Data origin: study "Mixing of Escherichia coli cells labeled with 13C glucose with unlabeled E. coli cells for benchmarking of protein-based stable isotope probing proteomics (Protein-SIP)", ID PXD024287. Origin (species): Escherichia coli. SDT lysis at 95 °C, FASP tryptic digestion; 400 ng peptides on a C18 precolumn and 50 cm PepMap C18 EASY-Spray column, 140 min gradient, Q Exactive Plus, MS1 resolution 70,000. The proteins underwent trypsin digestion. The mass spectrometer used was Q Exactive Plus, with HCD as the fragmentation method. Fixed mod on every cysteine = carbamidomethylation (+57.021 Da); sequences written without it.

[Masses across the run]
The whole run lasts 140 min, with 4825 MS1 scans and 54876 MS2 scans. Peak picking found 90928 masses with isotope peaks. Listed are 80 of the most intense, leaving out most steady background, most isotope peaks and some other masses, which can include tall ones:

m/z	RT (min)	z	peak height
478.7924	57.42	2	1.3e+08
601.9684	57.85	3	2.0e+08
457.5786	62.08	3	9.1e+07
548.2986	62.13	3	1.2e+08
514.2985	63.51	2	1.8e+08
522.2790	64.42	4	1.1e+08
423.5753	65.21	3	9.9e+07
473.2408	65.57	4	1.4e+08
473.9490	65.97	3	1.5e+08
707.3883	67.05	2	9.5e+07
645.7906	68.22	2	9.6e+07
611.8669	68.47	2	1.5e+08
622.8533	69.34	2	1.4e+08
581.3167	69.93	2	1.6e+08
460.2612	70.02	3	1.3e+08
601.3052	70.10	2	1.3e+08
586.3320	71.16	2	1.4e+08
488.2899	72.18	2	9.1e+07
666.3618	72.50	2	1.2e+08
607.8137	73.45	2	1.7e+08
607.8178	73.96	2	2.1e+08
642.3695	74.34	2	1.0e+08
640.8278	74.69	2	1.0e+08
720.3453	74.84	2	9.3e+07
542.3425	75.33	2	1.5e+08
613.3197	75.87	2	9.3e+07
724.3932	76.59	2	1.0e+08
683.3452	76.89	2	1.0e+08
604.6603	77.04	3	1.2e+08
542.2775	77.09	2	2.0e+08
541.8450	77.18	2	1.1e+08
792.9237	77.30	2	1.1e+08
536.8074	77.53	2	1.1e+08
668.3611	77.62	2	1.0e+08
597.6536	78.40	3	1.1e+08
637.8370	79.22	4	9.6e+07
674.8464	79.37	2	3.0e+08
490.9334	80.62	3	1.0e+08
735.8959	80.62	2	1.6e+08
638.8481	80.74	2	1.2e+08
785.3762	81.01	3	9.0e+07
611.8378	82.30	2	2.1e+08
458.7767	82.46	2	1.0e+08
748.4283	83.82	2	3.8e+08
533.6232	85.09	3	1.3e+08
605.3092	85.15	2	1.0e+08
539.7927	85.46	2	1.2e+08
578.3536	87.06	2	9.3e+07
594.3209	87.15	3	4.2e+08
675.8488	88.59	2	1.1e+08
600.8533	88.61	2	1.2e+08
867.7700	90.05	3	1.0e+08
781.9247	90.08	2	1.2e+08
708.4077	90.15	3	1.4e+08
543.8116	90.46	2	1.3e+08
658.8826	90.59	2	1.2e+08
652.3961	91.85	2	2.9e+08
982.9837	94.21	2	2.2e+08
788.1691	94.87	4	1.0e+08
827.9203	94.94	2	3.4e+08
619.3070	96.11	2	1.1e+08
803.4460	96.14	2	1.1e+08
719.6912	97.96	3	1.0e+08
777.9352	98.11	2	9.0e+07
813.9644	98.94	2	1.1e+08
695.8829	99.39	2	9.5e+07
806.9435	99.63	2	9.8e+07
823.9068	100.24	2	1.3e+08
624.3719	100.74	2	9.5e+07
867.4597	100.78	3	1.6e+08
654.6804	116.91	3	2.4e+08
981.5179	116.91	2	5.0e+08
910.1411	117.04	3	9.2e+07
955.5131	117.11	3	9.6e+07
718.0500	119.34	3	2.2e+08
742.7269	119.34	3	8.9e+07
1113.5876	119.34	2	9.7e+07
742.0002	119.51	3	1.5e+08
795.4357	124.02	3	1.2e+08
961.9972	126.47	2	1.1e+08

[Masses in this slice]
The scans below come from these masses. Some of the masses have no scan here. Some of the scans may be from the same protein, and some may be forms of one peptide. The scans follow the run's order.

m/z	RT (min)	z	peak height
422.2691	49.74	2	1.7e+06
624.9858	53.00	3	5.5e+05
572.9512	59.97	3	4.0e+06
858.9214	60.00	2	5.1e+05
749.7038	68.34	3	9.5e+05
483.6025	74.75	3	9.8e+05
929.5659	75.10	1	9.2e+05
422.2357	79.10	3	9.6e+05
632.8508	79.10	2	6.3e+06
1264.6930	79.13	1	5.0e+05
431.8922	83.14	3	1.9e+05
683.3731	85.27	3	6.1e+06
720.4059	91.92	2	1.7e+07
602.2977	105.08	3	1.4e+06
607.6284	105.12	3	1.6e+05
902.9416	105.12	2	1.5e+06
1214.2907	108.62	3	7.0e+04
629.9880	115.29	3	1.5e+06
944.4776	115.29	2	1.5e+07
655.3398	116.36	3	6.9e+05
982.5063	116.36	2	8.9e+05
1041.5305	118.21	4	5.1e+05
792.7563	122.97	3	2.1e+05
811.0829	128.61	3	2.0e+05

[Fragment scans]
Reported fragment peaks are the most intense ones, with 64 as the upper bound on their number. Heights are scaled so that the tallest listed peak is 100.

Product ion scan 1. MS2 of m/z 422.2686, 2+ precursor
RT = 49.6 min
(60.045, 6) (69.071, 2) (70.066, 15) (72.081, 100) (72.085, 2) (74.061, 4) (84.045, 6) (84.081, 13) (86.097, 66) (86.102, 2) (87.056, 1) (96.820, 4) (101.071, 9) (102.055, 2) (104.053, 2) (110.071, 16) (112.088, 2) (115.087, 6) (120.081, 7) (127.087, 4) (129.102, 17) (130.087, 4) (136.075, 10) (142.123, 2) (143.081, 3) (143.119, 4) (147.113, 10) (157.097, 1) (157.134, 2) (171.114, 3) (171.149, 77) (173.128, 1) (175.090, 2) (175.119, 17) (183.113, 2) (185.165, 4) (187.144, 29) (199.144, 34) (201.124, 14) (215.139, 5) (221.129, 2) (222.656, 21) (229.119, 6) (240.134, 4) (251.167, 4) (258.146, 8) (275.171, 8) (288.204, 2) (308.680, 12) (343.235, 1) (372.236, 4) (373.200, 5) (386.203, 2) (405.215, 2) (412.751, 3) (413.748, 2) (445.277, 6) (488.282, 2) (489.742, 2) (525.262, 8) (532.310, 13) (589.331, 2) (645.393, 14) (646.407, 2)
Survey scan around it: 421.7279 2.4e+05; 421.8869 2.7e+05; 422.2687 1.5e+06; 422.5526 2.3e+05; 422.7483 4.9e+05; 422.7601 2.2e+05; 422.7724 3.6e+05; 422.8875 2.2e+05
Peptide call: VVISGLQK
Confidence in the match: 99%
Peak labels:
(60.045, 6)[imm. S] (69.071, 2)[?] (70.066, 15)[?] (72.081, 100)[imm. V] (72.085, 2)[?] (74.061, 4)[?] (84.045, 6)[imm. Q-NH3] (84.081, 13)[imm. K-NH3] (86.097, 66)[imm. L/I] (86.102, 2)[?] (87.056, 1)[?] (96.820, 4)[?] (101.071, 9)[imm. Q] (102.055, 2)[?] (104.053, 2)[?] (110.071, 16)[?] (112.088, 2)[?] (115.087, 6)[?] (120.081, 7)[?] (127.087, 4)[?] (129.102, 17)[y(1)-H2O+] (130.087, 4)[y(1)-NH3+] (136.075, 10)[?] (142.123, 2)[?] (143.081, 3)[?] (143.119, 4)[int. GL-CO] (147.113, 10)[y(1)+] (157.097, 1)[?] (157.134, 2)[?] (171.114, 3)[int. GL] (171.149, 77)[a(2)+] (173.128, 1)[int. IS-CO] (175.090, 2)[?] (175.119, 17)[?] (183.113, 2)[int. IS-H2O] (185.165, 4)[?] (187.144, 29)[?] (199.144, 34)[b(2)+] (201.124, 14)[int. IS] (215.139, 5)[?] (221.129, 2)[?] (222.656, 21)[?] (229.119, 6)[?] (240.134, 4)[?] (251.167, 4)[?] (258.146, 8)[y(2)-NH3+] (275.171, 8)[y(2)+] (288.204, 2)[?] (308.680, 12)[?] (343.235, 1)[?] (372.236, 4)[?] (373.200, 5)[?] (386.203, 2)[int. SGLQ] (405.215, 2)[?] (412.751, 3)[?] (413.748, 2)[?] (445.277, 6)[y(4)+] (488.282, 2)[?] (489.742, 2)[?] (525.262, 8)[?] (532.310, 13)[y(5)+] (589.331, 2)[?] (645.393, 14)[y(6)+] (646.407, 2)[?]

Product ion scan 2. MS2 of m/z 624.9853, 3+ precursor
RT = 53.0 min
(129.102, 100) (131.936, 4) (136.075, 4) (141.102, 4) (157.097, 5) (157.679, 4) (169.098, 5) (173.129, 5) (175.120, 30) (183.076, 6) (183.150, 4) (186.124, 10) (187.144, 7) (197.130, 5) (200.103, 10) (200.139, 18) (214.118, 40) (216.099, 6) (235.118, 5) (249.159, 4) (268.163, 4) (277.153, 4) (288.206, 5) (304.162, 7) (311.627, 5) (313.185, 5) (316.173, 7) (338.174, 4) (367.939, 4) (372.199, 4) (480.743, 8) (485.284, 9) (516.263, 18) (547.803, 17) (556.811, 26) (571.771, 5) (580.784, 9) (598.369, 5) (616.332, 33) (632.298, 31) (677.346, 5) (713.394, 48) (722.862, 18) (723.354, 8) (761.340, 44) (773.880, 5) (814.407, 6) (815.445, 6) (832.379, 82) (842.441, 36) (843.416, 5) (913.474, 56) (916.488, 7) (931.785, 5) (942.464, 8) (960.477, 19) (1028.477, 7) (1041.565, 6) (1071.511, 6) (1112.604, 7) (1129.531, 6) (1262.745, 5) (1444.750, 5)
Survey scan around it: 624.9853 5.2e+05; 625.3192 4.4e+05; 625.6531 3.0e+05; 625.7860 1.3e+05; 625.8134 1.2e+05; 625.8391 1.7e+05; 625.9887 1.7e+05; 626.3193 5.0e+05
Peptide call: RSQILDEAKAEAEQER
Confidence in the match: 99%
Peak labels:
(129.102, 100)[?] (131.936, 4)[?] (136.075, 4)[?] (141.102, 4)[?] (157.097, 5)[?] (157.679, 4)[?] (169.098, 5)[?] (173.129, 5)[?] (175.120, 30)[y(1)+] (183.076, 6)[?] (183.150, 4)[?] (186.124, 10)[?] (187.144, 7)[?] (197.130, 5)[?] (200.103, 10)[?] (200.139, 18)[int. AK] (214.118, 40)[?] (216.099, 6)[int. SQ] (235.118, 5)[?] (249.159, 4)[?] (268.163, 4)[?] (277.153, 4)[?] (288.206, 5)[?] (304.162, 7)[y(2)+] (311.627, 5)[?] (313.185, 5)[?] (316.173, 7)[?] (338.174, 4)[?] (367.939, 4)[?] (372.199, 4)[b(3)+] (480.743, 8)[y(8)++] (485.284, 9)[b(4)+] (516.263, 18)[y(9)++] (547.803, 17)[b(10)-H2O++] (556.811, 26)[b(10)++] (571.771, 5)[y(10)-H2O++] (580.784, 9)[y(10)++] (598.369, 5)[b(5)+] (616.332, 33)[?] (632.298, 31)[y(5)+] (677.346, 5)[?] (713.394, 48)[b(6)+] (722.862, 18)[?] (723.354, 8)[?] (761.340, 44)[y(6)+] (773.880, 5)[?] (814.407, 6)[?] (815.445, 6)[?] (832.379, 82)[y(7)+] (842.441, 36)[b(7)+] (843.416, 5)[?] (913.474, 56)[b(8)+] (916.488, 7)[?] (931.785, 5)[?] (942.464, 8)[y(8)-H2O+] (960.477, 19)[y(8)+] (1028.477, 7)[?] (1041.565, 6)[b(9)+] (1071.511, 6)[?] (1112.604, 7)[b(10)+] (1129.531, 6)[?] (1262.745, 5)[?] (1444.750, 5)[?]

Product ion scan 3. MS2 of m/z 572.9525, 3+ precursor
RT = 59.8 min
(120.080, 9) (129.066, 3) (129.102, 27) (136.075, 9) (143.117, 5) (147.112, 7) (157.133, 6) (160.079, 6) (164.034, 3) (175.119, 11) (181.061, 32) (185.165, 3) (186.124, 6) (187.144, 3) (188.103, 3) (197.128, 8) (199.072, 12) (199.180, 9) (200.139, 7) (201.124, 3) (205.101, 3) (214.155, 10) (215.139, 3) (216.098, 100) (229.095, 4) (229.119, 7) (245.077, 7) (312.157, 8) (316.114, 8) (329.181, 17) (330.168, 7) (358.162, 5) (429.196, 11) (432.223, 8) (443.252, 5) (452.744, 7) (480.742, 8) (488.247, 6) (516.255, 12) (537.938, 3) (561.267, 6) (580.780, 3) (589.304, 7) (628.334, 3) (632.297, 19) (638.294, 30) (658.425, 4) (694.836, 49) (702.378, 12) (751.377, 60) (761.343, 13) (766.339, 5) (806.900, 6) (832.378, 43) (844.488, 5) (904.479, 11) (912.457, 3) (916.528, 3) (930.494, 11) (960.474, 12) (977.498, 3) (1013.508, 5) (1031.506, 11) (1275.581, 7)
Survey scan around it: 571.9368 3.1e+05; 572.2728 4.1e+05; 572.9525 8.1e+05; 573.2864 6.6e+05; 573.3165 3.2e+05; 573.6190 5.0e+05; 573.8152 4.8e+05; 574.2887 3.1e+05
Compared with scan 2, this peptide measures about 156.10 Da lighter. Recurring here: scan 2's y(1)+, y(5)+, y(6)+, y(7)+, y(8)+, y(8)++, y(9)++ and y(10)++. Moved by the same mass: that scan's b(3)+ to 216.098 (b(2)+ here), b(4)+ to 329.181 (b(3)+ here).
Peptide call: SQILDEAKAEAEQER
Confidence in the match: 99%
Peak labels:
(120.080, 9)[?] (129.066, 3)[?] (129.102, 27)[?] (136.075, 9)[?] (143.117, 5)[?] (147.112, 7)[?] (157.133, 6)[?] (160.079, 6)[?] (164.034, 3)[?] (175.119, 11)[y(1)+] (181.061, 32)[?] (185.165, 3)[?] (186.124, 6)[?] (187.144, 3)[?] (188.103, 3)[a(2)+] (197.128, 8)[?] (199.072, 12)[b(2)-NH3+] (199.180, 9)[?] (200.139, 7)[int. AK] (201.124, 3)[int. LD-CO] (205.101, 3)[?] (214.155, 10)[?] (215.139, 3)[?] (216.098, 100)[b(2)+] (229.095, 4)[?] (229.119, 7)[int. LD] (245.077, 7)[int. DE] (312.157, 8)[b(3)-NH3+] (316.114, 8)[int. DEA] (329.181, 17)[b(3)+] (330.168, 7)[?] (358.162, 5)[int. LDE] (429.196, 11)[int. LDEA] (432.223, 8)[y(3)+] (443.252, 5)[?] (452.744, 7)[?] (480.742, 8)[y(8)++] (488.247, 6)[?] (516.255, 12)[y(9)++] (537.938, 3)[?] (561.267, 6)[y(4)+] (580.780, 3)[y(10)++] (589.304, 7)[?] (628.334, 3)[?] (632.297, 19)[y(5)+] (638.294, 30)[y(11)++] (658.425, 4)[?] (694.836, 49)[y(12)++] (702.378, 12)[?] (751.377, 60)[y(13)++] (761.343, 13)[y(6)+] (766.339, 5)[?] (806.900, 6)[y(14)-NH3++] (832.378, 43)[y(7)+] (844.488, 5)[?] (904.479, 11)[?] (912.457, 3)[?] (916.528, 3)[?] (930.494, 11)[?] (960.474, 12)[y(8)+] (977.498, 3)[?] (1013.508, 5)[y(9)-H2O+] (1031.506, 11)[y(9)+] (1275.581, 7)[y(11)+]

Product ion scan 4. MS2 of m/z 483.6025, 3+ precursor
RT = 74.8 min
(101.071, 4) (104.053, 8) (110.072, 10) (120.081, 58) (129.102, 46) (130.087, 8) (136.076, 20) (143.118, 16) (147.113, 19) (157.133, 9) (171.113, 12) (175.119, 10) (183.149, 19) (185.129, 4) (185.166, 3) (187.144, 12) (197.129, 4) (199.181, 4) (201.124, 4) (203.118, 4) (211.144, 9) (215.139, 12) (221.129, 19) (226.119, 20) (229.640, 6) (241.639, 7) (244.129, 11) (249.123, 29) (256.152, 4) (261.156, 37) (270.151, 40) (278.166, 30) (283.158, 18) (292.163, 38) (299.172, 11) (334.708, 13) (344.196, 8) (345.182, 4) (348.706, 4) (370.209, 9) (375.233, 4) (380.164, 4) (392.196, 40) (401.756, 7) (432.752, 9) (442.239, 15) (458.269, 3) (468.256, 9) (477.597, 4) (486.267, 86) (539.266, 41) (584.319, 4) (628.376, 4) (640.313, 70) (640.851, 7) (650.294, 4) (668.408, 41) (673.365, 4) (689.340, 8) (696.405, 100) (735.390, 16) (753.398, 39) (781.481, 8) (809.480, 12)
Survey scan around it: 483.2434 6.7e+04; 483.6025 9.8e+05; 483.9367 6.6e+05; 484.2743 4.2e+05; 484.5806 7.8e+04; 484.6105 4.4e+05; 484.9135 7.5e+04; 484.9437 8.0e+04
Peptide call: LRDTPILTFMNK
Confidence in the match: 99%
Peak labels:
(101.071, 4)[?] (104.053, 8)[imm. M] (110.072, 10)[?] (120.081, 58)[imm. F] (129.102, 46)[y(1)-H2O+] (130.087, 8)[y(1)-NH3+] (136.076, 20)[?] (143.118, 16)[?] (147.113, 19)[y(1)+] (157.133, 9)[?] (171.113, 12)[?] (175.119, 10)[?] (183.149, 19)[int. PI-CO] (185.129, 4)[?] (185.166, 3)[?] (187.144, 12)[int. LT-CO] (197.129, 4)[int. LT-H2O] (199.181, 4)[?] (201.124, 4)[?] (203.118, 4)[?] (211.144, 9)[int. PI] (215.139, 12)[int. LT] (221.129, 19)[int. TF-CO] (226.119, 20)[?] (229.640, 6)[?] (241.639, 7)[?] (244.129, 11)[y(2)-NH3+] (249.123, 29)[int. TF] (256.152, 4)[?] (261.156, 37)[y(2)+] (270.151, 40)[?] (278.166, 30)[?] (283.158, 18)[b(5)-H2O++] (292.163, 38)[b(5)++] (299.172, 11)[?] (334.708, 13)[?] (344.196, 8)[?] (345.182, 4)[?] (348.706, 4)[b(6)++] (370.209, 9)[?] (375.233, 4)[?] (380.164, 4)[int. TFM] (392.196, 40)[y(3)+] (401.756, 7)[?] (432.752, 9)[?] (442.239, 15)[?] (458.269, 3)[a(4)+] (468.256, 9)[b(4)-H2O+] (477.597, 4)[precursor-H2O+++] (486.267, 86)[b(4)+] (539.266, 41)[y(4)+] (584.319, 4)[?] (628.376, 4)[?] (640.313, 70)[y(5)+] (640.851, 7)[?] (650.294, 4)[?] (668.408, 41)[a(6)+] (673.365, 4)[?] (689.340, 8)[?] (696.405, 100)[b(6)+] (735.390, 16)[y(6)-H2O+] (753.398, 39)[y(6)+] (781.481, 8)[?] (809.480, 12)[?]

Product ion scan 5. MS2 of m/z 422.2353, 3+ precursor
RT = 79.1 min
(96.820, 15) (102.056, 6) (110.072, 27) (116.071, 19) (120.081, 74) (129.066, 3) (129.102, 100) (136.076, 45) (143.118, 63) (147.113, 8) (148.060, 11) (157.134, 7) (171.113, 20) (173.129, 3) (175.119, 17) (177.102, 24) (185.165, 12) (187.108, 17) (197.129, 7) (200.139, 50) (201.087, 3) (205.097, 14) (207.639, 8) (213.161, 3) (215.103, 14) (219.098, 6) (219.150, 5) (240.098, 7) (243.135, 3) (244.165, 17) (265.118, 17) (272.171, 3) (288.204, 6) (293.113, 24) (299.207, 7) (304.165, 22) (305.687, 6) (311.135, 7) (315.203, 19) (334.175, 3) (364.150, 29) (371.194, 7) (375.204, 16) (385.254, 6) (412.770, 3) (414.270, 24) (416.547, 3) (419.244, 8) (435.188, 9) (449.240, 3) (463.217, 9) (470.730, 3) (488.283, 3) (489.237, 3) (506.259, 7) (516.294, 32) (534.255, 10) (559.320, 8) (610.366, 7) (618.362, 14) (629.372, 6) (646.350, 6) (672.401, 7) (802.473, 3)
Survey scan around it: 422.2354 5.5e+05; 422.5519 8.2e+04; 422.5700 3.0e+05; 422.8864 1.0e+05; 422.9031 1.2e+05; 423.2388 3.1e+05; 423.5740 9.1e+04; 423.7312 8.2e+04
Peptide call: AVYEAIGFVAKP
Confidence in the match: 99%
Peak labels:
(96.820, 15)[?] (102.056, 6)[imm. E] (110.072, 27)[?] (116.071, 19)[y(1)+] (120.081, 74)[imm. F] (129.066, 3)[?] (129.102, 100)[?] (136.076, 45)[imm. Y] (143.118, 63)[a(2)+] (147.113, 8)[?] (148.060, 11)[?] (157.134, 7)[?] (171.113, 20)[b(2)+] (173.129, 3)[?] (175.119, 17)[?] (177.102, 24)[?] (185.165, 12)[?] (187.108, 17)[?] (197.129, 7)[?] (200.139, 50)[?] (201.087, 3)[?] (205.097, 14)[?] (207.639, 8)[y(4)++] (213.161, 3)[?] (215.103, 14)[?] (219.098, 6)[?] (219.150, 5)[?] (240.098, 7)[?] (243.135, 3)[?] (244.165, 17)[y(2)+] (265.118, 17)[?] (272.171, 3)[?] (288.204, 6)[?] (293.113, 24)[?] (299.207, 7)[int. VAK] (304.165, 22)[int. GFV] (305.687, 6)[?] (311.135, 7)[?] (315.203, 19)[y(3)+] (334.175, 3)[b(3)+] (364.150, 29)[int. YEA] (371.194, 7)[int. EAIG] (375.204, 16)[int. GFVA] (385.254, 6)[?] (412.770, 3)[?] (414.270, 24)[y(4)+] (416.547, 3)[?] (419.244, 8)[?] (435.188, 9)[?] (449.240, 3)[?] (463.217, 9)[b(4)+] (470.730, 3)[?] (488.283, 3)[?] (489.237, 3)[?] (506.259, 7)[a(5)+] (516.294, 32)[?] (534.255, 10)[b(5)+] (559.320, 8)[?] (610.366, 7)[?] (618.362, 14)[y(6)+] (629.372, 6)[?] (646.350, 6)[?] (672.401, 7)[?] (802.473, 3)[y(8)+]

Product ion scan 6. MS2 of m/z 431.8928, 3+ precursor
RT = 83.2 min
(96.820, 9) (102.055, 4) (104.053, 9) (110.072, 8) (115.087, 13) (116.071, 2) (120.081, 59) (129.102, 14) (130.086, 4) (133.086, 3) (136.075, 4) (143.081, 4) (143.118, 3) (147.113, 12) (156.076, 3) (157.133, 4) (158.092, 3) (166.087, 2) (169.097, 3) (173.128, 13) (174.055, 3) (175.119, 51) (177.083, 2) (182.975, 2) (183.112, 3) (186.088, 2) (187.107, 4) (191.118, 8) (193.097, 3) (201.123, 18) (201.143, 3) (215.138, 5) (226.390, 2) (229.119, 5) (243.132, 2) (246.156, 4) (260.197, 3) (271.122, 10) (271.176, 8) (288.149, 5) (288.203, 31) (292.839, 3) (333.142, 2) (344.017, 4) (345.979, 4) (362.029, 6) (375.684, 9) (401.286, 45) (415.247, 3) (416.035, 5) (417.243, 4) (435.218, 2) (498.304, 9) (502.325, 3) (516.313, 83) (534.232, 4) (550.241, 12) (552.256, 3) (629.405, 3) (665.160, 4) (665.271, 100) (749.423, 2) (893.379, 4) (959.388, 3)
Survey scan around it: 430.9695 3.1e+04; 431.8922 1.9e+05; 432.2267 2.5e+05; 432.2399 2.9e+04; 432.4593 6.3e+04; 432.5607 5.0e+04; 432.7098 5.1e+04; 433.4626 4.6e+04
Peptide call: MRFDDIDLLR
Confidence in the match: 99%
Peak labels:
(96.820, 9)[?] (102.055, 4)[?] (104.053, 9)[imm. M] (110.072, 8)[?] (115.087, 13)[?] (116.071, 2)[?] (120.081, 59)[imm. F] (129.102, 14)[?] (130.086, 4)[?] (133.086, 3)[?] (136.075, 4)[?] (143.081, 4)[?] (143.118, 3)[?] (147.113, 12)[?] (156.076, 3)[?] (157.133, 4)[?] (158.092, 3)[y(1)-NH3+] (166.087, 2)[?] (169.097, 3)[?] (173.128, 13)[?] (174.055, 3)[?] (175.119, 51)[y(1)+] (177.083, 2)[?] (182.975, 2)[?] (183.112, 3)[?] (186.088, 2)[?] (187.107, 4)[?] (191.118, 8)[?] (193.097, 3)[?] (201.123, 18)[int. DI-CO] (201.143, 3)[y(3)++] (215.138, 5)[?] (226.390, 2)[?] (229.119, 5)[int. DI] (243.132, 2)[?] (246.156, 4)[?] (260.197, 3)[?] (271.122, 10)[b(2)-NH3+] (271.176, 8)[y(2)-NH3+] (288.149, 5)[b(2)+] (288.203, 31)[y(2)+] (292.839, 3)[?] (333.142, 2)[b(5)++] (344.017, 4)[?] (345.979, 4)[?] (362.029, 6)[?] (375.684, 9)[?] (401.286, 45)[y(3)+] (415.247, 3)[?] (416.035, 5)[?] (417.243, 4)[?] (435.218, 2)[b(3)+] (498.304, 9)[y(4)-H2O+] (502.325, 3)[?] (516.313, 83)[y(4)+] (534.232, 4)[int. RFDD] (550.241, 12)[b(4)+] (552.256, 3)[?] (629.405, 3)[y(5)+] (665.160, 4)[?] (665.271, 100)[b(5)+] (749.423, 2)[?] (893.379, 4)[b(7)+] (959.388, 3)[?]

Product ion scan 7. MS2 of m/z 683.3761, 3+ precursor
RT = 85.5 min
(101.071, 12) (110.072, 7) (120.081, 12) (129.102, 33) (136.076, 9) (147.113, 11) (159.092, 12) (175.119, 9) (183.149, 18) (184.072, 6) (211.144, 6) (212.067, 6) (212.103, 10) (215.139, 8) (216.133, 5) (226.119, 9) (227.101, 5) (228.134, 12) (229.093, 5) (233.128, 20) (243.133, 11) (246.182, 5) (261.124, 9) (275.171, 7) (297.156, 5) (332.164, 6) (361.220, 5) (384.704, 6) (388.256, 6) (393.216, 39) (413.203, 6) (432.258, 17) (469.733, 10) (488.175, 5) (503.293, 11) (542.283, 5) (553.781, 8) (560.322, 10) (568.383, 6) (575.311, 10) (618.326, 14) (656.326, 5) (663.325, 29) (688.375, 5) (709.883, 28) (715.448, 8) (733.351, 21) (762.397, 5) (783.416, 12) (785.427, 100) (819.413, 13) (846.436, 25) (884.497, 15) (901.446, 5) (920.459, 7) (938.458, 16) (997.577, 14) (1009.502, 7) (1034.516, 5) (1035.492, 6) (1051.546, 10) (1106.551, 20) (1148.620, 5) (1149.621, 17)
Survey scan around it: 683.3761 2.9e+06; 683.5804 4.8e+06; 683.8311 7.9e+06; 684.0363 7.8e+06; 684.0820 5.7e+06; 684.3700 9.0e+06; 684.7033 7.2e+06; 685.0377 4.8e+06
Peptide call: LEEGLNPNAILVPQQGVTR
Confidence in the match: 99%
Peak labels:
(101.071, 12)[imm. Q] (110.072, 7)[?] (120.081, 12)[?] (129.102, 33)[?] (136.076, 9)[?] (147.113, 11)[?] (159.092, 12)[?] (175.119, 9)[y(1)+] (183.149, 18)[?] (184.072, 6)[?] (211.144, 6)[?] (212.067, 6)[?] (212.103, 10)[?] (215.139, 8)[a(2)+] (216.133, 5)[?] (226.119, 9)[?] (227.101, 5)[?] (228.134, 12)[?] (229.093, 5)[?] (233.128, 20)[?] (243.133, 11)[b(2)+] (246.182, 5)[?] (261.124, 9)[?] (275.171, 7)[?] (297.156, 5)[?] (332.164, 6)[?] (361.220, 5)[?] (384.704, 6)[y(7)-NH3++] (388.256, 6)[?] (393.216, 39)[y(7)++] (413.203, 6)[?] (432.258, 17)[y(4)+] (469.733, 10)[?] (488.175, 5)[?] (503.293, 11)[?] (542.283, 5)[b(5)+] (553.781, 8)[?] (560.322, 10)[y(5)+] (568.383, 6)[?] (575.311, 10)[?] (618.326, 14)[?] (656.326, 5)[b(6)+] (663.325, 29)[?] (688.375, 5)[y(6)+] (709.883, 28)[?] (715.448, 8)[?] (733.351, 21)[?] (762.397, 5)[?] (783.416, 12)[?] (785.427, 100)[y(7)+] (819.413, 13)[?] (846.436, 25)[?] (884.497, 15)[y(8)+] (901.446, 5)[?] (920.459, 7)[b(9)-H2O+] (938.458, 16)[b(9)+] (997.577, 14)[y(9)+] (1009.502, 7)[?] (1034.516, 5)[b(10)-NH3+] (1035.492, 6)[?] (1051.546, 10)[b(10)+] (1106.551, 20)[?] (1148.620, 5)[?] (1149.621, 17)[?]
Probable second peptide in the scan: KVLNIFPSIDTGVCAASVR (3+), giving y(3)+ 361.220, y(5)+ 503.293, b(5)+ 568.383, y(6)+ 663.325, b(6)+ 715.448, y(7)+ 762.397, y(8)+ 819.413, y(10)+ 1035.492

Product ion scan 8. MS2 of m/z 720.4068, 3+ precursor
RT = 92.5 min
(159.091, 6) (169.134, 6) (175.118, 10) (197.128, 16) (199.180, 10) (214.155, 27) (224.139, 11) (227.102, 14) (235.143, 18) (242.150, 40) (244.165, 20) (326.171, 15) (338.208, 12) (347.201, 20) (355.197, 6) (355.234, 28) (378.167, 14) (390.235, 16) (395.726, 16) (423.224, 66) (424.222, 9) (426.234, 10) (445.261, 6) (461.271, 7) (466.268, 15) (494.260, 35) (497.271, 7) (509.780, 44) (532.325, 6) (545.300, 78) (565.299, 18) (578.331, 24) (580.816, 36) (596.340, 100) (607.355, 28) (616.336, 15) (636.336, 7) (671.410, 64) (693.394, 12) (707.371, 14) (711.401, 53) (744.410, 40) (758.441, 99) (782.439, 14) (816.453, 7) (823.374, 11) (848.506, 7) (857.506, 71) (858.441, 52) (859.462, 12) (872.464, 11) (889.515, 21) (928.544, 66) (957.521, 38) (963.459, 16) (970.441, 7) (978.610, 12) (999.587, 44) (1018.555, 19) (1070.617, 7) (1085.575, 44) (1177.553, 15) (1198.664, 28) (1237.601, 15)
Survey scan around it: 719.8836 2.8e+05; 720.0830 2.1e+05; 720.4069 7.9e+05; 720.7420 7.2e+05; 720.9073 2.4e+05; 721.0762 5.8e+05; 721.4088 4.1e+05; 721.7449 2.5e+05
Peptide call: APSVAAVPPVEAAAAVSPLASGVK
Confidence in the match: 95%
Other contenders: PASVAAVPPVEAAAAVSPLASGVK (5%)
Peak labels (first sequence):
(159.091, 6)[?] (169.134, 6)[?] (175.118, 10)[?] (197.128, 16)[?] (199.180, 10)[?] (214.155, 27)[?] (224.139, 11)[?] (227.102, 14)[?] (235.143, 18)[?] (242.150, 40)[?] (244.165, 20)[?] (326.171, 15)[int. PVE] (338.208, 12)[?] (347.201, 20)[?] (355.197, 6)[b(4)+] (355.234, 28)[?] (378.167, 14)[?] (390.235, 16)[y(4)+] (395.726, 16)[?] (423.224, 66)[int. PPVE] (424.222, 9)[?] (426.234, 10)[b(5)+] (445.261, 6)[?] (461.271, 7)[y(5)+] (466.268, 15)[?] (494.260, 35)[int. PPVEA] (497.271, 7)[b(6)+] (509.780, 44)[?] (532.325, 6)[?] (545.300, 78)[?] (565.299, 18)[int. PPVEAA] (578.331, 24)[b(7)-H2O+] (580.816, 36)[?] (596.340, 100)[b(7)+] (607.355, 28)[?] (616.336, 15)[?] (636.336, 7)[?] (671.410, 64)[y(7)+] (693.394, 12)[b(8)+] (707.371, 14)[?] (711.401, 53)[?] (744.410, 40)[?] (758.441, 99)[y(8)+] (782.439, 14)[y(17)++] (816.453, 7)[?] (823.374, 11)[?] (848.506, 7)[?] (857.506, 71)[y(9)+] (858.441, 52)[?] (859.462, 12)[?] (872.464, 11)[?] (889.515, 21)[b(10)+] (928.544, 66)[y(10)+] (957.521, 38)[?] (963.459, 16)[?] (970.441, 7)[?] (978.610, 12)[?] (999.587, 44)[y(11)+] (1018.555, 19)[b(11)+] (1070.617, 7)[y(12)+] (1085.575, 44)[?] (1177.553, 15)[?] (1198.664, 28)[?] (1237.601, 15)[?]
Probable second peptide in the scan: QLIQVNPDILMR (2+), giving y(1)+ 175.118, b(2)+ 242.150, b(3)+ 355.234, y(4)+ 532.325, y(6)+ 744.410, y(8)+ 957.521, y(9)+ 1085.575, y(10)+ 1198.664

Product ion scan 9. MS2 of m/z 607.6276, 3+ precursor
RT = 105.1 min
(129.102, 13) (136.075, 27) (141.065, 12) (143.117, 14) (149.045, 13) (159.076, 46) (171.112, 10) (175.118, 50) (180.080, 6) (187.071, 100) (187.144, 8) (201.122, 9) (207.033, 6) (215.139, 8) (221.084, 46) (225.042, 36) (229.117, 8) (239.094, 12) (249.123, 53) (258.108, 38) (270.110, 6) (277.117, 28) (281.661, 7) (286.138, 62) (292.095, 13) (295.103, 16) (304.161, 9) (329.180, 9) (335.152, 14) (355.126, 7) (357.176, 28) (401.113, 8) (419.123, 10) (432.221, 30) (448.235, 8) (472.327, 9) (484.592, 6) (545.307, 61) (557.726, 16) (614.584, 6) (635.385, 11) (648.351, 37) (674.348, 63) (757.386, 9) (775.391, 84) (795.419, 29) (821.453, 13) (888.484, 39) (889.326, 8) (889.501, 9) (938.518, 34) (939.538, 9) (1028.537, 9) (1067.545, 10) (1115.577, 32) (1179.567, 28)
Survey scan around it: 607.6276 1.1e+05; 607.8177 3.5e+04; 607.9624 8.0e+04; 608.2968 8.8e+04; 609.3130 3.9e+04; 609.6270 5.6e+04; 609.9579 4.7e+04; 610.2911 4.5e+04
Peptide call: GEVADAVSGM[+15.9949]LTELQER
Confidence in the match: 99%
Peak labels:
(129.102, 13)[?] (136.075, 27)[?] (141.065, 12)[?] (143.117, 14)[int. VA-CO] (149.045, 13)[?] (159.076, 46)[a(2)+] (171.112, 10)[int. VA] (175.118, 50)[y(1)+] (180.080, 6)[?] (187.071, 100)[b(2)+] (187.144, 8)[int. LT-CO] (201.122, 9)[int. EV-CO] (207.033, 6)[?] (215.139, 8)[int. LT] (221.084, 46)[?] (225.042, 36)[?] (229.117, 8)[int. EV] (239.094, 12)[?] (249.123, 53)[?] (258.108, 38)[int. QE] (270.110, 6)[?] (277.117, 28)[?] (281.661, 7)[?] (286.138, 62)[b(3)+] (292.095, 13)[int. SGM[+15.9949]] (295.103, 16)[?] (304.161, 9)[y(2)+] (329.180, 9)[a(4)+] (335.152, 14)[?] (355.126, 7)[?] (357.176, 28)[b(4)+] (401.113, 8)[?] (419.123, 10)[?] (432.221, 30)[y(3)+] (448.235, 8)[?] (472.327, 9)[?] (484.592, 6)[?] (545.307, 61)[y(4)+] (557.726, 16)[?] (614.584, 6)[?] (635.385, 11)[?] (648.351, 37)[?] (674.348, 63)[y(5)+] (757.386, 9)[y(6)-H2O+] (775.391, 84)[y(6)+] (795.419, 29)[?] (821.453, 13)[?] (888.484, 39)[y(7)+] (889.326, 8)[?] (889.501, 9)[?] (938.518, 34)[?] (939.538, 9)[?] (1028.537, 9)[y(9)-CH4SO+] (1067.545, 10)[?] (1115.577, 32)[?] (1179.567, 28)[y(10)+]

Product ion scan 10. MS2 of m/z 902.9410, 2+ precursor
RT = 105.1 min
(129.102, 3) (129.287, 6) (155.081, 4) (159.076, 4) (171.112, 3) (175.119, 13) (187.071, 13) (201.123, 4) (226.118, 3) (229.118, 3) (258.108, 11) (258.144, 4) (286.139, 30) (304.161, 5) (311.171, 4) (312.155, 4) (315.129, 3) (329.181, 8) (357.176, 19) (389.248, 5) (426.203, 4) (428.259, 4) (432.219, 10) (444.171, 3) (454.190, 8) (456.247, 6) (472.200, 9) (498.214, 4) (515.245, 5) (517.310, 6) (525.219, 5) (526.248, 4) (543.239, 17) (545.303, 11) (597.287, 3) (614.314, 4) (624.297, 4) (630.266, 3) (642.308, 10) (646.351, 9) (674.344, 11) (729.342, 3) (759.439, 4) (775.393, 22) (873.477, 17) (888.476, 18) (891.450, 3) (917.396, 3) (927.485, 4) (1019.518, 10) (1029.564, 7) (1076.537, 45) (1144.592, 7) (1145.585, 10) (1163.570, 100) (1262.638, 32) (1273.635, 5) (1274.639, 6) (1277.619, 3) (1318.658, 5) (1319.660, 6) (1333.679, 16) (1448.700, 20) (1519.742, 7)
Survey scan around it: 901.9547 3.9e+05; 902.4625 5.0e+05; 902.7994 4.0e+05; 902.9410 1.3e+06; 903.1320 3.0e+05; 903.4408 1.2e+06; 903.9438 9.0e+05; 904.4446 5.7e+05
Compared with scan 9, the neutral mass is about 15.99 Da lighter. Shared peaks include scan 9's b(4)+, y(1)+, y(2)+, y(3)+, y(4)+, y(5)+, y(6)+ and y(7)+. Shifted by that mass: scan 9's y(10)+ to 1163.570.
Peptide call: GEVADAVSGMLTELQER
Confidence in the match: 99%
Peak labels:
(129.102, 3)[?] (129.287, 6)[?] (155.081, 4)[?] (159.076, 4)[a(2)+] (171.112, 3)[int. VA] (175.119, 13)[y(1)+] (187.071, 13)[b(2)+] (201.123, 4)[int. EV-CO] (226.118, 3)[?] (229.118, 3)[int. EV] (258.108, 11)[int. QE] (258.144, 4)[a(3)+] (286.139, 30)[b(3)+] (304.161, 5)[y(2)+] (311.171, 4)[?] (312.155, 4)[?] (315.129, 3)[?] (329.181, 8)[a(4)+] (357.176, 19)[b(4)+] (389.248, 5)[?] (426.203, 4)[?] (428.259, 4)[?] (432.219, 10)[y(3)+] (444.171, 3)[?] (454.190, 8)[b(5)-H2O+] (456.247, 6)[?] (472.200, 9)[b(5)+] (498.214, 4)[?] (515.245, 5)[a(6)+] (517.310, 6)[?] (525.219, 5)[?] (526.248, 4)[?] (543.239, 17)[b(6)+] (545.303, 11)[y(4)+] (597.287, 3)[?] (614.314, 4)[a(7)+] (624.297, 4)[b(7)-H2O+] (630.266, 3)[?] (642.308, 10)[b(7)+] (646.351, 9)[?] (674.344, 11)[y(5)+] (729.342, 3)[b(8)+] (759.439, 4)[?] (775.393, 22)[y(6)+] (873.477, 17)[?] (888.476, 18)[y(7)+] (891.450, 3)[?] (917.396, 3)[b(10)+] (927.485, 4)[?] (1019.518, 10)[y(8)+] (1029.564, 7)[?] (1076.537, 45)[y(9)+] (1144.592, 7)[?] (1145.585, 10)[?] (1163.570, 100)[y(10)+] (1262.638, 32)[y(11)+] (1273.635, 5)[?] (1274.639, 6)[?] (1277.619, 3)[?] (1318.658, 5)[?] (1319.660, 6)[?] (1333.679, 16)[y(12)+] (1448.700, 20)[y(13)+] (1519.742, 7)[y(14)+]

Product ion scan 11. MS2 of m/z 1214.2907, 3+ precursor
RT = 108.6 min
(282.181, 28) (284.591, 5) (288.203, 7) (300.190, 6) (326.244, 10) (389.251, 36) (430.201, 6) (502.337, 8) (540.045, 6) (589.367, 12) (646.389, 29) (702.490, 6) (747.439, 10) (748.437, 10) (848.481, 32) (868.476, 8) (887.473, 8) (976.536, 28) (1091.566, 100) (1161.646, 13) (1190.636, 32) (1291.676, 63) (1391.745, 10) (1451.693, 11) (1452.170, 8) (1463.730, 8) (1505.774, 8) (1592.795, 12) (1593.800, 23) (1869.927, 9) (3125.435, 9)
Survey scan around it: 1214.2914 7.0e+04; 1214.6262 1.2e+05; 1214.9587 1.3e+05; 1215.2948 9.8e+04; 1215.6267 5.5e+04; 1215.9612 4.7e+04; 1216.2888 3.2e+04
Peptide call: VSLITSDGIKFPQDGTLEFSDVTVDQTTGSITLR
Confidence in the match: 90%
Peak labels:
(282.181, 28)[b(3)-H2O+] (284.591, 5)[?] (288.203, 7)[y(2)+] (300.190, 6)[b(3)+] (326.244, 10)[?] (389.251, 36)[y(3)+] (430.201, 6)[?] (502.337, 8)[y(4)+] (540.045, 6)[?] (589.367, 12)[y(5)+] (646.389, 29)[y(6)+] (702.490, 6)[?] (747.439, 10)[y(7)+] (748.437, 10)[?] (848.481, 32)[y(8)+] (868.476, 8)[b(9)-H2O+] (887.473, 8)[?] (976.536, 28)[y(9)+] (1091.566, 100)[y(10)+] (1161.646, 13)[b(11)+] (1190.636, 32)[y(11)+] (1291.676, 63)[y(12)+] (1391.745, 10)[?] (1451.693, 11)[?] (1452.170, 8)[?] (1463.730, 8)[?] (1505.774, 8)[y(14)+] (1592.795, 12)[y(15)+] (1593.800, 23)[y(15)+ iso1] (1869.927, 9)[?] (3125.435, 9)[?]

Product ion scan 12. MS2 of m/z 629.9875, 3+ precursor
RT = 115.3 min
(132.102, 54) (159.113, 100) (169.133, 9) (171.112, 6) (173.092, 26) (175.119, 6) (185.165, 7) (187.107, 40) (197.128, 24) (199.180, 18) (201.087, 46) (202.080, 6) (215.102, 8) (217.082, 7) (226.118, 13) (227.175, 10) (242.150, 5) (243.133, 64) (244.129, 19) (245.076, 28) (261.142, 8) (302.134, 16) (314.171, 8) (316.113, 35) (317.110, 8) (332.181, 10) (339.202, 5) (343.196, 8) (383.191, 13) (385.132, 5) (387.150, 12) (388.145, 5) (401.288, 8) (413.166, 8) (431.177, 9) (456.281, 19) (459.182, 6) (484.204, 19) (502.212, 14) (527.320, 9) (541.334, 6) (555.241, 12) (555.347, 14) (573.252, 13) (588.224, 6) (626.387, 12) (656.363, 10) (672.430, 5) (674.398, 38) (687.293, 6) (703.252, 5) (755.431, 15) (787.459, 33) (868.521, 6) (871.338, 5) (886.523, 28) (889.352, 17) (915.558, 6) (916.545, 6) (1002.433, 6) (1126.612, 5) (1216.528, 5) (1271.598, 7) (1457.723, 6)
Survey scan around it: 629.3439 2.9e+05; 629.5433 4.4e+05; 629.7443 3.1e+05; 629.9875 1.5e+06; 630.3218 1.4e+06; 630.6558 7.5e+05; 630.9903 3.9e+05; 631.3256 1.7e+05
Peptide call: SVDEAANSDIVDKLVAEL
Confidence in the match: 99%
Peak labels:
(132.102, 54)[y(1)+] (159.113, 100)[a(2)+] (169.133, 9)[?] (171.112, 6)[int. VA] (173.092, 26)[int. EA-CO] (175.119, 6)[?] (185.165, 7)[?] (187.107, 40)[b(2)+] (197.128, 24)[?] (199.180, 18)[?] (201.087, 46)[int. EA] (202.080, 6)[int. NS] (215.102, 8)[int. VD] (217.082, 7)[int. DE-CO] (226.118, 13)[?] (227.175, 10)[?] (242.150, 5)[?] (243.133, 64)[y(2)-H2O+] (244.129, 19)[int. DK] (245.076, 28)[int. DE] (261.142, 8)[y(2)+] (302.134, 16)[b(3)+] (314.171, 8)[y(3)-H2O+] (316.113, 35)[int. DEA] (317.110, 8)[int. NSD] (332.181, 10)[y(3)+] (339.202, 5)[?] (343.196, 8)[int. VDK] (383.191, 13)[?] (385.132, 5)[?] (387.150, 12)[int. DEAA] (388.145, 5)[int. ANSD] (401.288, 8)[?] (413.166, 8)[b(4)-H2O+] (431.177, 9)[b(4)+] (456.281, 19)[int. IVDK] (459.182, 6)[?] (484.204, 19)[b(5)-H2O+] (502.212, 14)[b(5)+] (527.320, 9)[?] (541.334, 6)[?] (555.241, 12)[b(6)-H2O+] (555.347, 14)[?] (573.252, 13)[b(6)+] (588.224, 6)[?] (626.387, 12)[?] (656.363, 10)[?] (672.430, 5)[y(6)+] (674.398, 38)[?] (687.293, 6)[b(7)+] (703.252, 5)[?] (755.431, 15)[?] (787.459, 33)[y(7)+] (868.521, 6)[y(8)-H2O+] (871.338, 5)[b(9)-H2O+] (886.523, 28)[y(8)+] (889.352, 17)[b(9)+] (915.558, 6)[?] (916.545, 6)[?] (1002.433, 6)[b(10)+] (1126.612, 5)[?] (1216.528, 5)[b(12)+] (1271.598, 7)[?] (1457.723, 6)[b(14)+]

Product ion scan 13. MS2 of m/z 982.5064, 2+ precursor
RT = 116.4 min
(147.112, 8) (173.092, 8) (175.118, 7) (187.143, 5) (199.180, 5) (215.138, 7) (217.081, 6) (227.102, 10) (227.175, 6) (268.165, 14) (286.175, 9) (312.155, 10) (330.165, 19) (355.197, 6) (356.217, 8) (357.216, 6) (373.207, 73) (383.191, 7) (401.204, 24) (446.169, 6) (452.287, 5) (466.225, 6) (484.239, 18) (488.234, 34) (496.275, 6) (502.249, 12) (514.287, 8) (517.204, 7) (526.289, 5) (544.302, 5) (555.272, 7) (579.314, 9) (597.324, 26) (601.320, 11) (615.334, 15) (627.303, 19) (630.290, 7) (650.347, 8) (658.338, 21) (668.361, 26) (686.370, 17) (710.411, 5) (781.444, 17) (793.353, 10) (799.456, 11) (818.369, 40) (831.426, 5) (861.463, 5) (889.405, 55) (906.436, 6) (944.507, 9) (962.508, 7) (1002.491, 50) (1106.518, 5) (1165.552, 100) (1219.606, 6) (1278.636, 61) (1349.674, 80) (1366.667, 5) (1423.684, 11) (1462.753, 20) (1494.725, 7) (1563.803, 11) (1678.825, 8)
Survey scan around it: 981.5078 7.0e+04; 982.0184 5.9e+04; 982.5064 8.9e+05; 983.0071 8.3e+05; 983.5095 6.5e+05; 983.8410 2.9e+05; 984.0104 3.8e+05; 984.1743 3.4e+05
Peptide call: ATLDTLALYLACGIDPEK
Confidence in the match: 99%
Peak labels:
(147.112, 8)[y(1)+] (173.092, 8)[b(2)+] (175.118, 7)[?] (187.143, 5)[int. TL-CO] (199.180, 5)[?] (215.138, 7)[int. TL] (217.081, 6)[int. DT] (227.102, 10)[int. PE] (227.175, 6)[?] (268.165, 14)[b(3)-H2O+] (286.175, 9)[b(3)+] (312.155, 10)[int. TLD-H2O] (330.165, 19)[int. TLD] (355.197, 6)[y(3)-H2O+] (356.217, 8)[?] (357.216, 6)[?] (373.207, 73)[y(3)+] (383.191, 7)[b(4)-H2O+] (401.204, 24)[b(4)+] (446.169, 6)[int. CGID] (452.287, 5)[?] (466.225, 6)[?] (484.239, 18)[b(5)-H2O+] (488.234, 34)[y(4)+] (496.275, 6)[?] (502.249, 12)[b(5)+] (514.287, 8)[?] (517.204, 7)[?] (526.289, 5)[?] (544.302, 5)[?] (555.272, 7)[?] (579.314, 9)[?] (597.324, 26)[b(6)-H2O+] (601.320, 11)[y(5)+] (615.334, 15)[b(6)+] (627.303, 19)[?] (630.290, 7)[?] (650.347, 8)[?] (658.338, 21)[y(6)+] (668.361, 26)[b(7)-H2O+] (686.370, 17)[b(7)+] (710.411, 5)[?] (781.444, 17)[b(8)-H2O+] (793.353, 10)[?] (799.456, 11)[b(8)+] (818.369, 40)[y(7)+] (831.426, 5)[?] (861.463, 5)[?] (889.405, 55)[y(8)+] (906.436, 6)[?] (944.507, 9)[b(9)-H2O+] (962.508, 7)[b(9)+] (1002.491, 50)[y(9)+] (1106.518, 5)[?] (1165.552, 100)[y(10)+] (1219.606, 6)[?] (1278.636, 61)[y(11)+] (1349.674, 80)[y(12)+] (1366.667, 5)[?] (1423.684, 11)[?] (1462.753, 20)[y(13)+] (1494.725, 7)[?] (1563.803, 11)[y(14)+] (1678.825, 8)[y(15)+]

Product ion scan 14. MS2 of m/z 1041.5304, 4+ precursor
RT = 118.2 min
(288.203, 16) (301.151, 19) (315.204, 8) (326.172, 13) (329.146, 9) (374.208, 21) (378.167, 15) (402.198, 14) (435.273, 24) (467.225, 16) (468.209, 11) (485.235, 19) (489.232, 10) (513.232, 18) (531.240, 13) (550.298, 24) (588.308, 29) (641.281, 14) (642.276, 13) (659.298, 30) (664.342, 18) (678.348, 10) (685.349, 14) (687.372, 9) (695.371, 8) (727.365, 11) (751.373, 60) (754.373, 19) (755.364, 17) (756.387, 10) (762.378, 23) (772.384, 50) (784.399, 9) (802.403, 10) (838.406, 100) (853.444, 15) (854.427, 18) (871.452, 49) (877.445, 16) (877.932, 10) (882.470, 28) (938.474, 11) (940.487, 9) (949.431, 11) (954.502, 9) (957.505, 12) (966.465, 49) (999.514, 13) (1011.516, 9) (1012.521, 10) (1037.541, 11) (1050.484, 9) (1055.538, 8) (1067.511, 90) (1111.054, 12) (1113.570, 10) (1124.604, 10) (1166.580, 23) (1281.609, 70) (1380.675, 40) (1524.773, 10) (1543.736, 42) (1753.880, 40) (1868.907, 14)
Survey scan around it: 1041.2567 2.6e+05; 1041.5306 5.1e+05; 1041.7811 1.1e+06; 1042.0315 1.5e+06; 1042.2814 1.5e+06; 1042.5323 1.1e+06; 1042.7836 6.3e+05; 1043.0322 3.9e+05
Peptide call: SNVTEGALVQNGQATALATVQQLDPIYVDVTQSSNDFLR
Confidence in the match: 99%
Peak labels:
(288.203, 16)[y(2)+] (301.151, 19)[b(3)+] (315.204, 8)[?] (326.172, 13)[int. LDP] (329.146, 9)[?] (374.208, 21)[int. PIY] (378.167, 15)[int. YVD] (402.198, 14)[b(4)+] (435.273, 24)[y(3)+] (467.225, 16)[?] (468.209, 11)[?] (485.235, 19)[int. QQLD] (489.232, 10)[int. DPIY] (513.232, 18)[b(5)-H2O+] (531.240, 13)[b(5)+] (550.298, 24)[y(4)+] (588.308, 29)[?] (641.281, 14)[?] (642.276, 13)[b(7)-NH3+] (659.298, 30)[b(7)+] (664.342, 18)[y(5)+] (678.348, 10)[?] (685.349, 14)[?] (687.372, 9)[int. PIYVDV] (695.371, 8)[?] (727.365, 11)[?] (751.373, 60)[y(6)+] (754.373, 19)[b(8)-H2O+] (755.364, 17)[b(8)-NH3+] (756.387, 10)[?] (762.378, 23)[?] (772.384, 50)[b(8)+] (784.399, 9)[?] (802.403, 10)[?] (838.406, 100)[y(7)+] (853.444, 15)[b(9)-H2O+] (854.427, 18)[b(9)-NH3+] (871.452, 49)[b(9)+] (877.445, 16)[y(15)++] (877.932, 10)[?] (882.470, 28)[?] (938.474, 11)[?] (940.487, 9)[?] (949.431, 11)[y(8)-NH3+] (954.502, 9)[?] (957.505, 12)[?] (966.465, 49)[y(8)+] (999.514, 13)[b(10)+] (1011.516, 9)[?] (1012.521, 10)[?] (1037.541, 11)[?] (1050.484, 9)[y(9)-NH3+] (1055.538, 8)[?] (1067.511, 90)[y(9)+] (1111.054, 12)[y(19)-NH3++] (1113.570, 10)[?] (1124.604, 10)[?] (1166.580, 23)[y(10)+] (1281.609, 70)[y(11)+] (1380.675, 40)[y(12)+] (1524.773, 10)[?] (1543.736, 42)[y(13)+] (1753.880, 40)[y(15)+] (1868.907, 14)[y(16)+]

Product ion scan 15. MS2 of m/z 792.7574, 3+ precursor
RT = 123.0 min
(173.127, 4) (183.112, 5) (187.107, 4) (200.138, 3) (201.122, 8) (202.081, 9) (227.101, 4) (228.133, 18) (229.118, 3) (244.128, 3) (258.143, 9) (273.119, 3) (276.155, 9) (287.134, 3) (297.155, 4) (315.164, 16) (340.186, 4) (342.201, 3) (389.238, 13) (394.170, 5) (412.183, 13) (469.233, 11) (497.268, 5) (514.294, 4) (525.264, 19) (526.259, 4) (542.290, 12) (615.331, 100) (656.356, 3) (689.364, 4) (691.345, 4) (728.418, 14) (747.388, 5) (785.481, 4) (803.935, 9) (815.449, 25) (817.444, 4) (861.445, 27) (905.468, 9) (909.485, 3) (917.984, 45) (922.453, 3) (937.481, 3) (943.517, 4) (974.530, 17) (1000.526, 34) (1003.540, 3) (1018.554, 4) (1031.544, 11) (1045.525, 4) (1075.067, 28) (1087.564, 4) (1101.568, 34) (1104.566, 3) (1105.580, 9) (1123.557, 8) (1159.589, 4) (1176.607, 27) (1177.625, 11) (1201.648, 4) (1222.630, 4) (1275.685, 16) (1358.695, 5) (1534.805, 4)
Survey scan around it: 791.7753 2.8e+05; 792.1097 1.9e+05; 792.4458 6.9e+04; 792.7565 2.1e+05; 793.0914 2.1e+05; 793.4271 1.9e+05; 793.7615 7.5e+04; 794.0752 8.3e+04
Peptide call: AGVSNLLDILSAVTGQSIPELEK with a sodium ion in place of a proton (+21.982 Da); the site is not settled
Confidence in the match: 90%
Peak labels:
(173.127, 4)[int. LS-CO] (183.112, 5)[int. LS-H2O] (187.107, 4)[int. VS] (200.138, 3)[a(3)+] (201.122, 8)[int. LS] (202.081, 9)[int. SN] (227.101, 4)[int. PE] (228.133, 18)[b(3)+] (229.118, 3)[?] (244.128, 3)[int. GVS] (258.143, 9)[y(2)-H2O+] (273.119, 3)[int. GQS] (276.155, 9)[y(2)+] (287.134, 3)[int. TGQ] (297.155, 4)[b(4)-H2O+] (315.164, 16)[b(4)+] (340.186, 4)[int. IPE] (342.201, 3)[?] (389.238, 13)[y(3)+] (394.170, 5)[?] (412.183, 13)[b(5)-NH3+] (469.233, 11)[?] (497.268, 5)[?] (514.294, 4)[a(6)+] (525.264, 19)[b(6)-NH3+] (526.259, 4)[?] (542.290, 12)[b(6)+] (615.331, 100)[y(5)+] (656.356, 3)[?] (689.364, 4)[?] (691.345, 4)[?] (728.418, 14)[y(6)+] (747.388, 5)[?] (785.481, 4)[?] (803.935, 9)[?] (815.449, 25)[y(7)+] (817.444, 4)[?] (861.445, 27)[y(16)++] (905.468, 9)[b(9)+] (909.485, 3)[y(17)-NH3++] (917.984, 45)[y(17)++] (922.453, 3)[?] (937.481, 3)[?] (943.517, 4)[y(8)+] (974.530, 17)[y(18)++] (1000.526, 34)[y(9)+] (1003.540, 3)[?] (1018.554, 4)[b(10)+] (1031.544, 11)[y(19)++] (1045.525, 4)[?] (1075.067, 28)[y(20)++] (1087.564, 4)[b(11)-H2O+] (1101.568, 34)[y(10)+] (1104.566, 3)[?] (1105.580, 9)[b(11)+] (1123.557, 8)[?] (1159.589, 4)[b(12)-NH3+] (1176.607, 27)[b(12)+] (1177.625, 11)[?] (1201.648, 4)[?] (1222.630, 4)[?] (1275.685, 16)[b(13)+] (1358.695, 5)[y(13)+] (1534.805, 4)[?]

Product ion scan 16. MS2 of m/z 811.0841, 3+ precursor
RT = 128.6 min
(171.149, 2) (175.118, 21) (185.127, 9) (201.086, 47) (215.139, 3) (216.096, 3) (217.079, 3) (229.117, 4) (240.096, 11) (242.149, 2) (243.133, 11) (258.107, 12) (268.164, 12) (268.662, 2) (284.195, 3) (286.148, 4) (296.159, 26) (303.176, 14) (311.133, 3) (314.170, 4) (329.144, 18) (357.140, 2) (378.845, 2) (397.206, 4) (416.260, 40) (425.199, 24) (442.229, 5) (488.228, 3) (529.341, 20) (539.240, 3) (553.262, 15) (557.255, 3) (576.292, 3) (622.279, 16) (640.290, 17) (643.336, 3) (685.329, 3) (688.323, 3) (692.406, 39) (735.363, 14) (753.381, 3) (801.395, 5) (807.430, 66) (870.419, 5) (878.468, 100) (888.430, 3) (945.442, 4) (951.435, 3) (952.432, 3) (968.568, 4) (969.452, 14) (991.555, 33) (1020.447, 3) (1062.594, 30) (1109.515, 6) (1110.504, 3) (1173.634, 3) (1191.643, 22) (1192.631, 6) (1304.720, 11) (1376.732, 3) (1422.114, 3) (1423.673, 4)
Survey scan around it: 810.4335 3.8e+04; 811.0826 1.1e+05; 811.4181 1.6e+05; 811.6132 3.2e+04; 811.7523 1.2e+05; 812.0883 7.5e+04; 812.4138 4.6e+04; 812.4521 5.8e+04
Peptide call: [-17.0265]-QLAEQSLDTSALEALADYIIQR
Confidence in the match: 50%
Other contenders: [-17.0265]-QLAEQSIDTSALEALADYIIQR (50%)
Peak labels (first sequence):
(171.149, 2)[?] (175.118, 21)[y(1)+] (185.127, 9)[int. LA] (201.086, 47)[int. AE] (215.139, 3)[int. LE-CO] (216.096, 3)[int. QS] (217.079, 3)[int. DT] (229.117, 4)[int. LD] (240.096, 11)[int. EQ-H2O] (242.149, 2)[int. IQ] (243.133, 11)[int. LE] (258.107, 12)[int. EQ] (268.164, 12)[a(3)+] (268.662, 2)[?] (284.195, 3)[?] (286.148, 4)[y(2)-NH3+] (296.159, 26)[b(3)+] (303.176, 14)[y(2)+] (311.133, 3)[int. AEQ-H2O] (314.170, 4)[int. LAE] (329.144, 18)[int. AEQ] (357.140, 2)[?] (378.845, 2)[?] (397.206, 4)[a(4)+] (416.260, 40)[y(3)+] (425.199, 24)[b(4)+] (442.229, 5)[int. LAEQ] (488.228, 3)[?] (529.341, 20)[y(4)+] (539.240, 3)[?] (553.262, 15)[b(5)+] (557.255, 3)[?] (576.292, 3)[?] (622.279, 16)[b(6)-H2O+] (640.290, 17)[b(6)+] (643.336, 3)[?] (685.329, 3)[?] (688.323, 3)[?] (692.406, 39)[y(5)+] (735.363, 14)[b(7)-H2O+] (753.381, 3)[b(7)+] (801.395, 5)[?] (807.430, 66)[y(6)+] (870.419, 5)[?] (878.468, 100)[y(7)+] (888.430, 3)[?] (945.442, 4)[?] (951.435, 3)[b(9)-H2O+] (952.432, 3)[b(9)-NH3+] (968.568, 4)[?] (969.452, 14)[b(9)+] (991.555, 33)[y(8)+] (1020.447, 3)[?] (1062.594, 30)[y(9)+] (1109.515, 6)[b(11)-H2O+] (1110.504, 3)[b(11)-NH3+] (1173.634, 3)[y(10)-H2O+] (1191.643, 22)[y(10)+] (1192.631, 6)[?] (1304.720, 11)[y(11)+] (1376.732, 3)[?] (1422.114, 3)[?] (1423.673, 4)[b(14)-NH3+]

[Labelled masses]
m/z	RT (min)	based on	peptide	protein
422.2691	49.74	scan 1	VVISGLQK	acrA
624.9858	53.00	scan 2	RSQILDEAKAEAEQER	atpF
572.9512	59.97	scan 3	SQILDEAKAEAEQER	atpF
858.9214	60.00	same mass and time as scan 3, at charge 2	SQILDEAKAEAEQER	atpF
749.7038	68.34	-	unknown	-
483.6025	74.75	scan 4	LRDTPILTFMNK	prfC
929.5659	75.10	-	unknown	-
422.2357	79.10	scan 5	AVYEAIGFVAKP	trpS
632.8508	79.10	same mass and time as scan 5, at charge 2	AVYEAIGFVAKP	trpS
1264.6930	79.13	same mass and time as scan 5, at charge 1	AVYEAIGFVAKP	trpS
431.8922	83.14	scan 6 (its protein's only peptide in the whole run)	MRFDDIDLLR	sapD (rests on one peptide)
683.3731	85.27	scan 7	LEEGLNPNAILVPQQGVTR	acrA
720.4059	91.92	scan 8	APSVAAVPPVEAAAAVSPLASGVK	ftsK
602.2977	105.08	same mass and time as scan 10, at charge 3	GEVADAVSGMLTELQER	trpS
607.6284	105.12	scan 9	GEVADAVSGM[+15.9949]LTELQER	trpS
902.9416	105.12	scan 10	GEVADAVSGMLTELQER	trpS
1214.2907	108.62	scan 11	VSLITSDGIKFPQDGTLEFSDVTVDQTTGSITLR	acrA
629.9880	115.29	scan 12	SVDEAANSDIVDKLVAEL	atpF
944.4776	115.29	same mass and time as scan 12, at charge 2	SVDEAANSDIVDKLVAEL	atpF
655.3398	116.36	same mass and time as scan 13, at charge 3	ATLDTLALYLACGIDPEK	trpS
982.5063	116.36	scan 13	ATLDTLALYLACGIDPEK	trpS
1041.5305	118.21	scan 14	SNVTEGALVQNGQATALATVQQLDPIYVDVTQSSNDFLR	acrA
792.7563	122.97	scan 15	AGVSNLLDILSAVTGQSIPELEK, carrying a sodium ion in place of a proton (+21.982 Da) at an undetermined site	trpS
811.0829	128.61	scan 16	[-17.0265]-QLAEQSLDTSALEALADYIIQR (I or L uncertain)	ispA

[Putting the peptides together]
- Scans 1, 7, 11 and 14: 4 peptides of Multidrug efflux pump subunit AcrA (acrA, P0AE07). These scans cover residues 187-225, 244-277, 297-315 and 359-366 of its 397 residues.
- Scans 2, 3 and 12: 3 peptides of ATP synthase subunit b (atpF, P0ABA2). These scans cover residues 83-98 and 139-156 of its 156 residues.
- Scans 5, 9, 10, 13 and 15: 4 peptides of Tryptophan--tRNA ligase (trpS, P67589). These scans cover residues 59-76, 241-263, 275-291 and 323-334 of its 334 residues.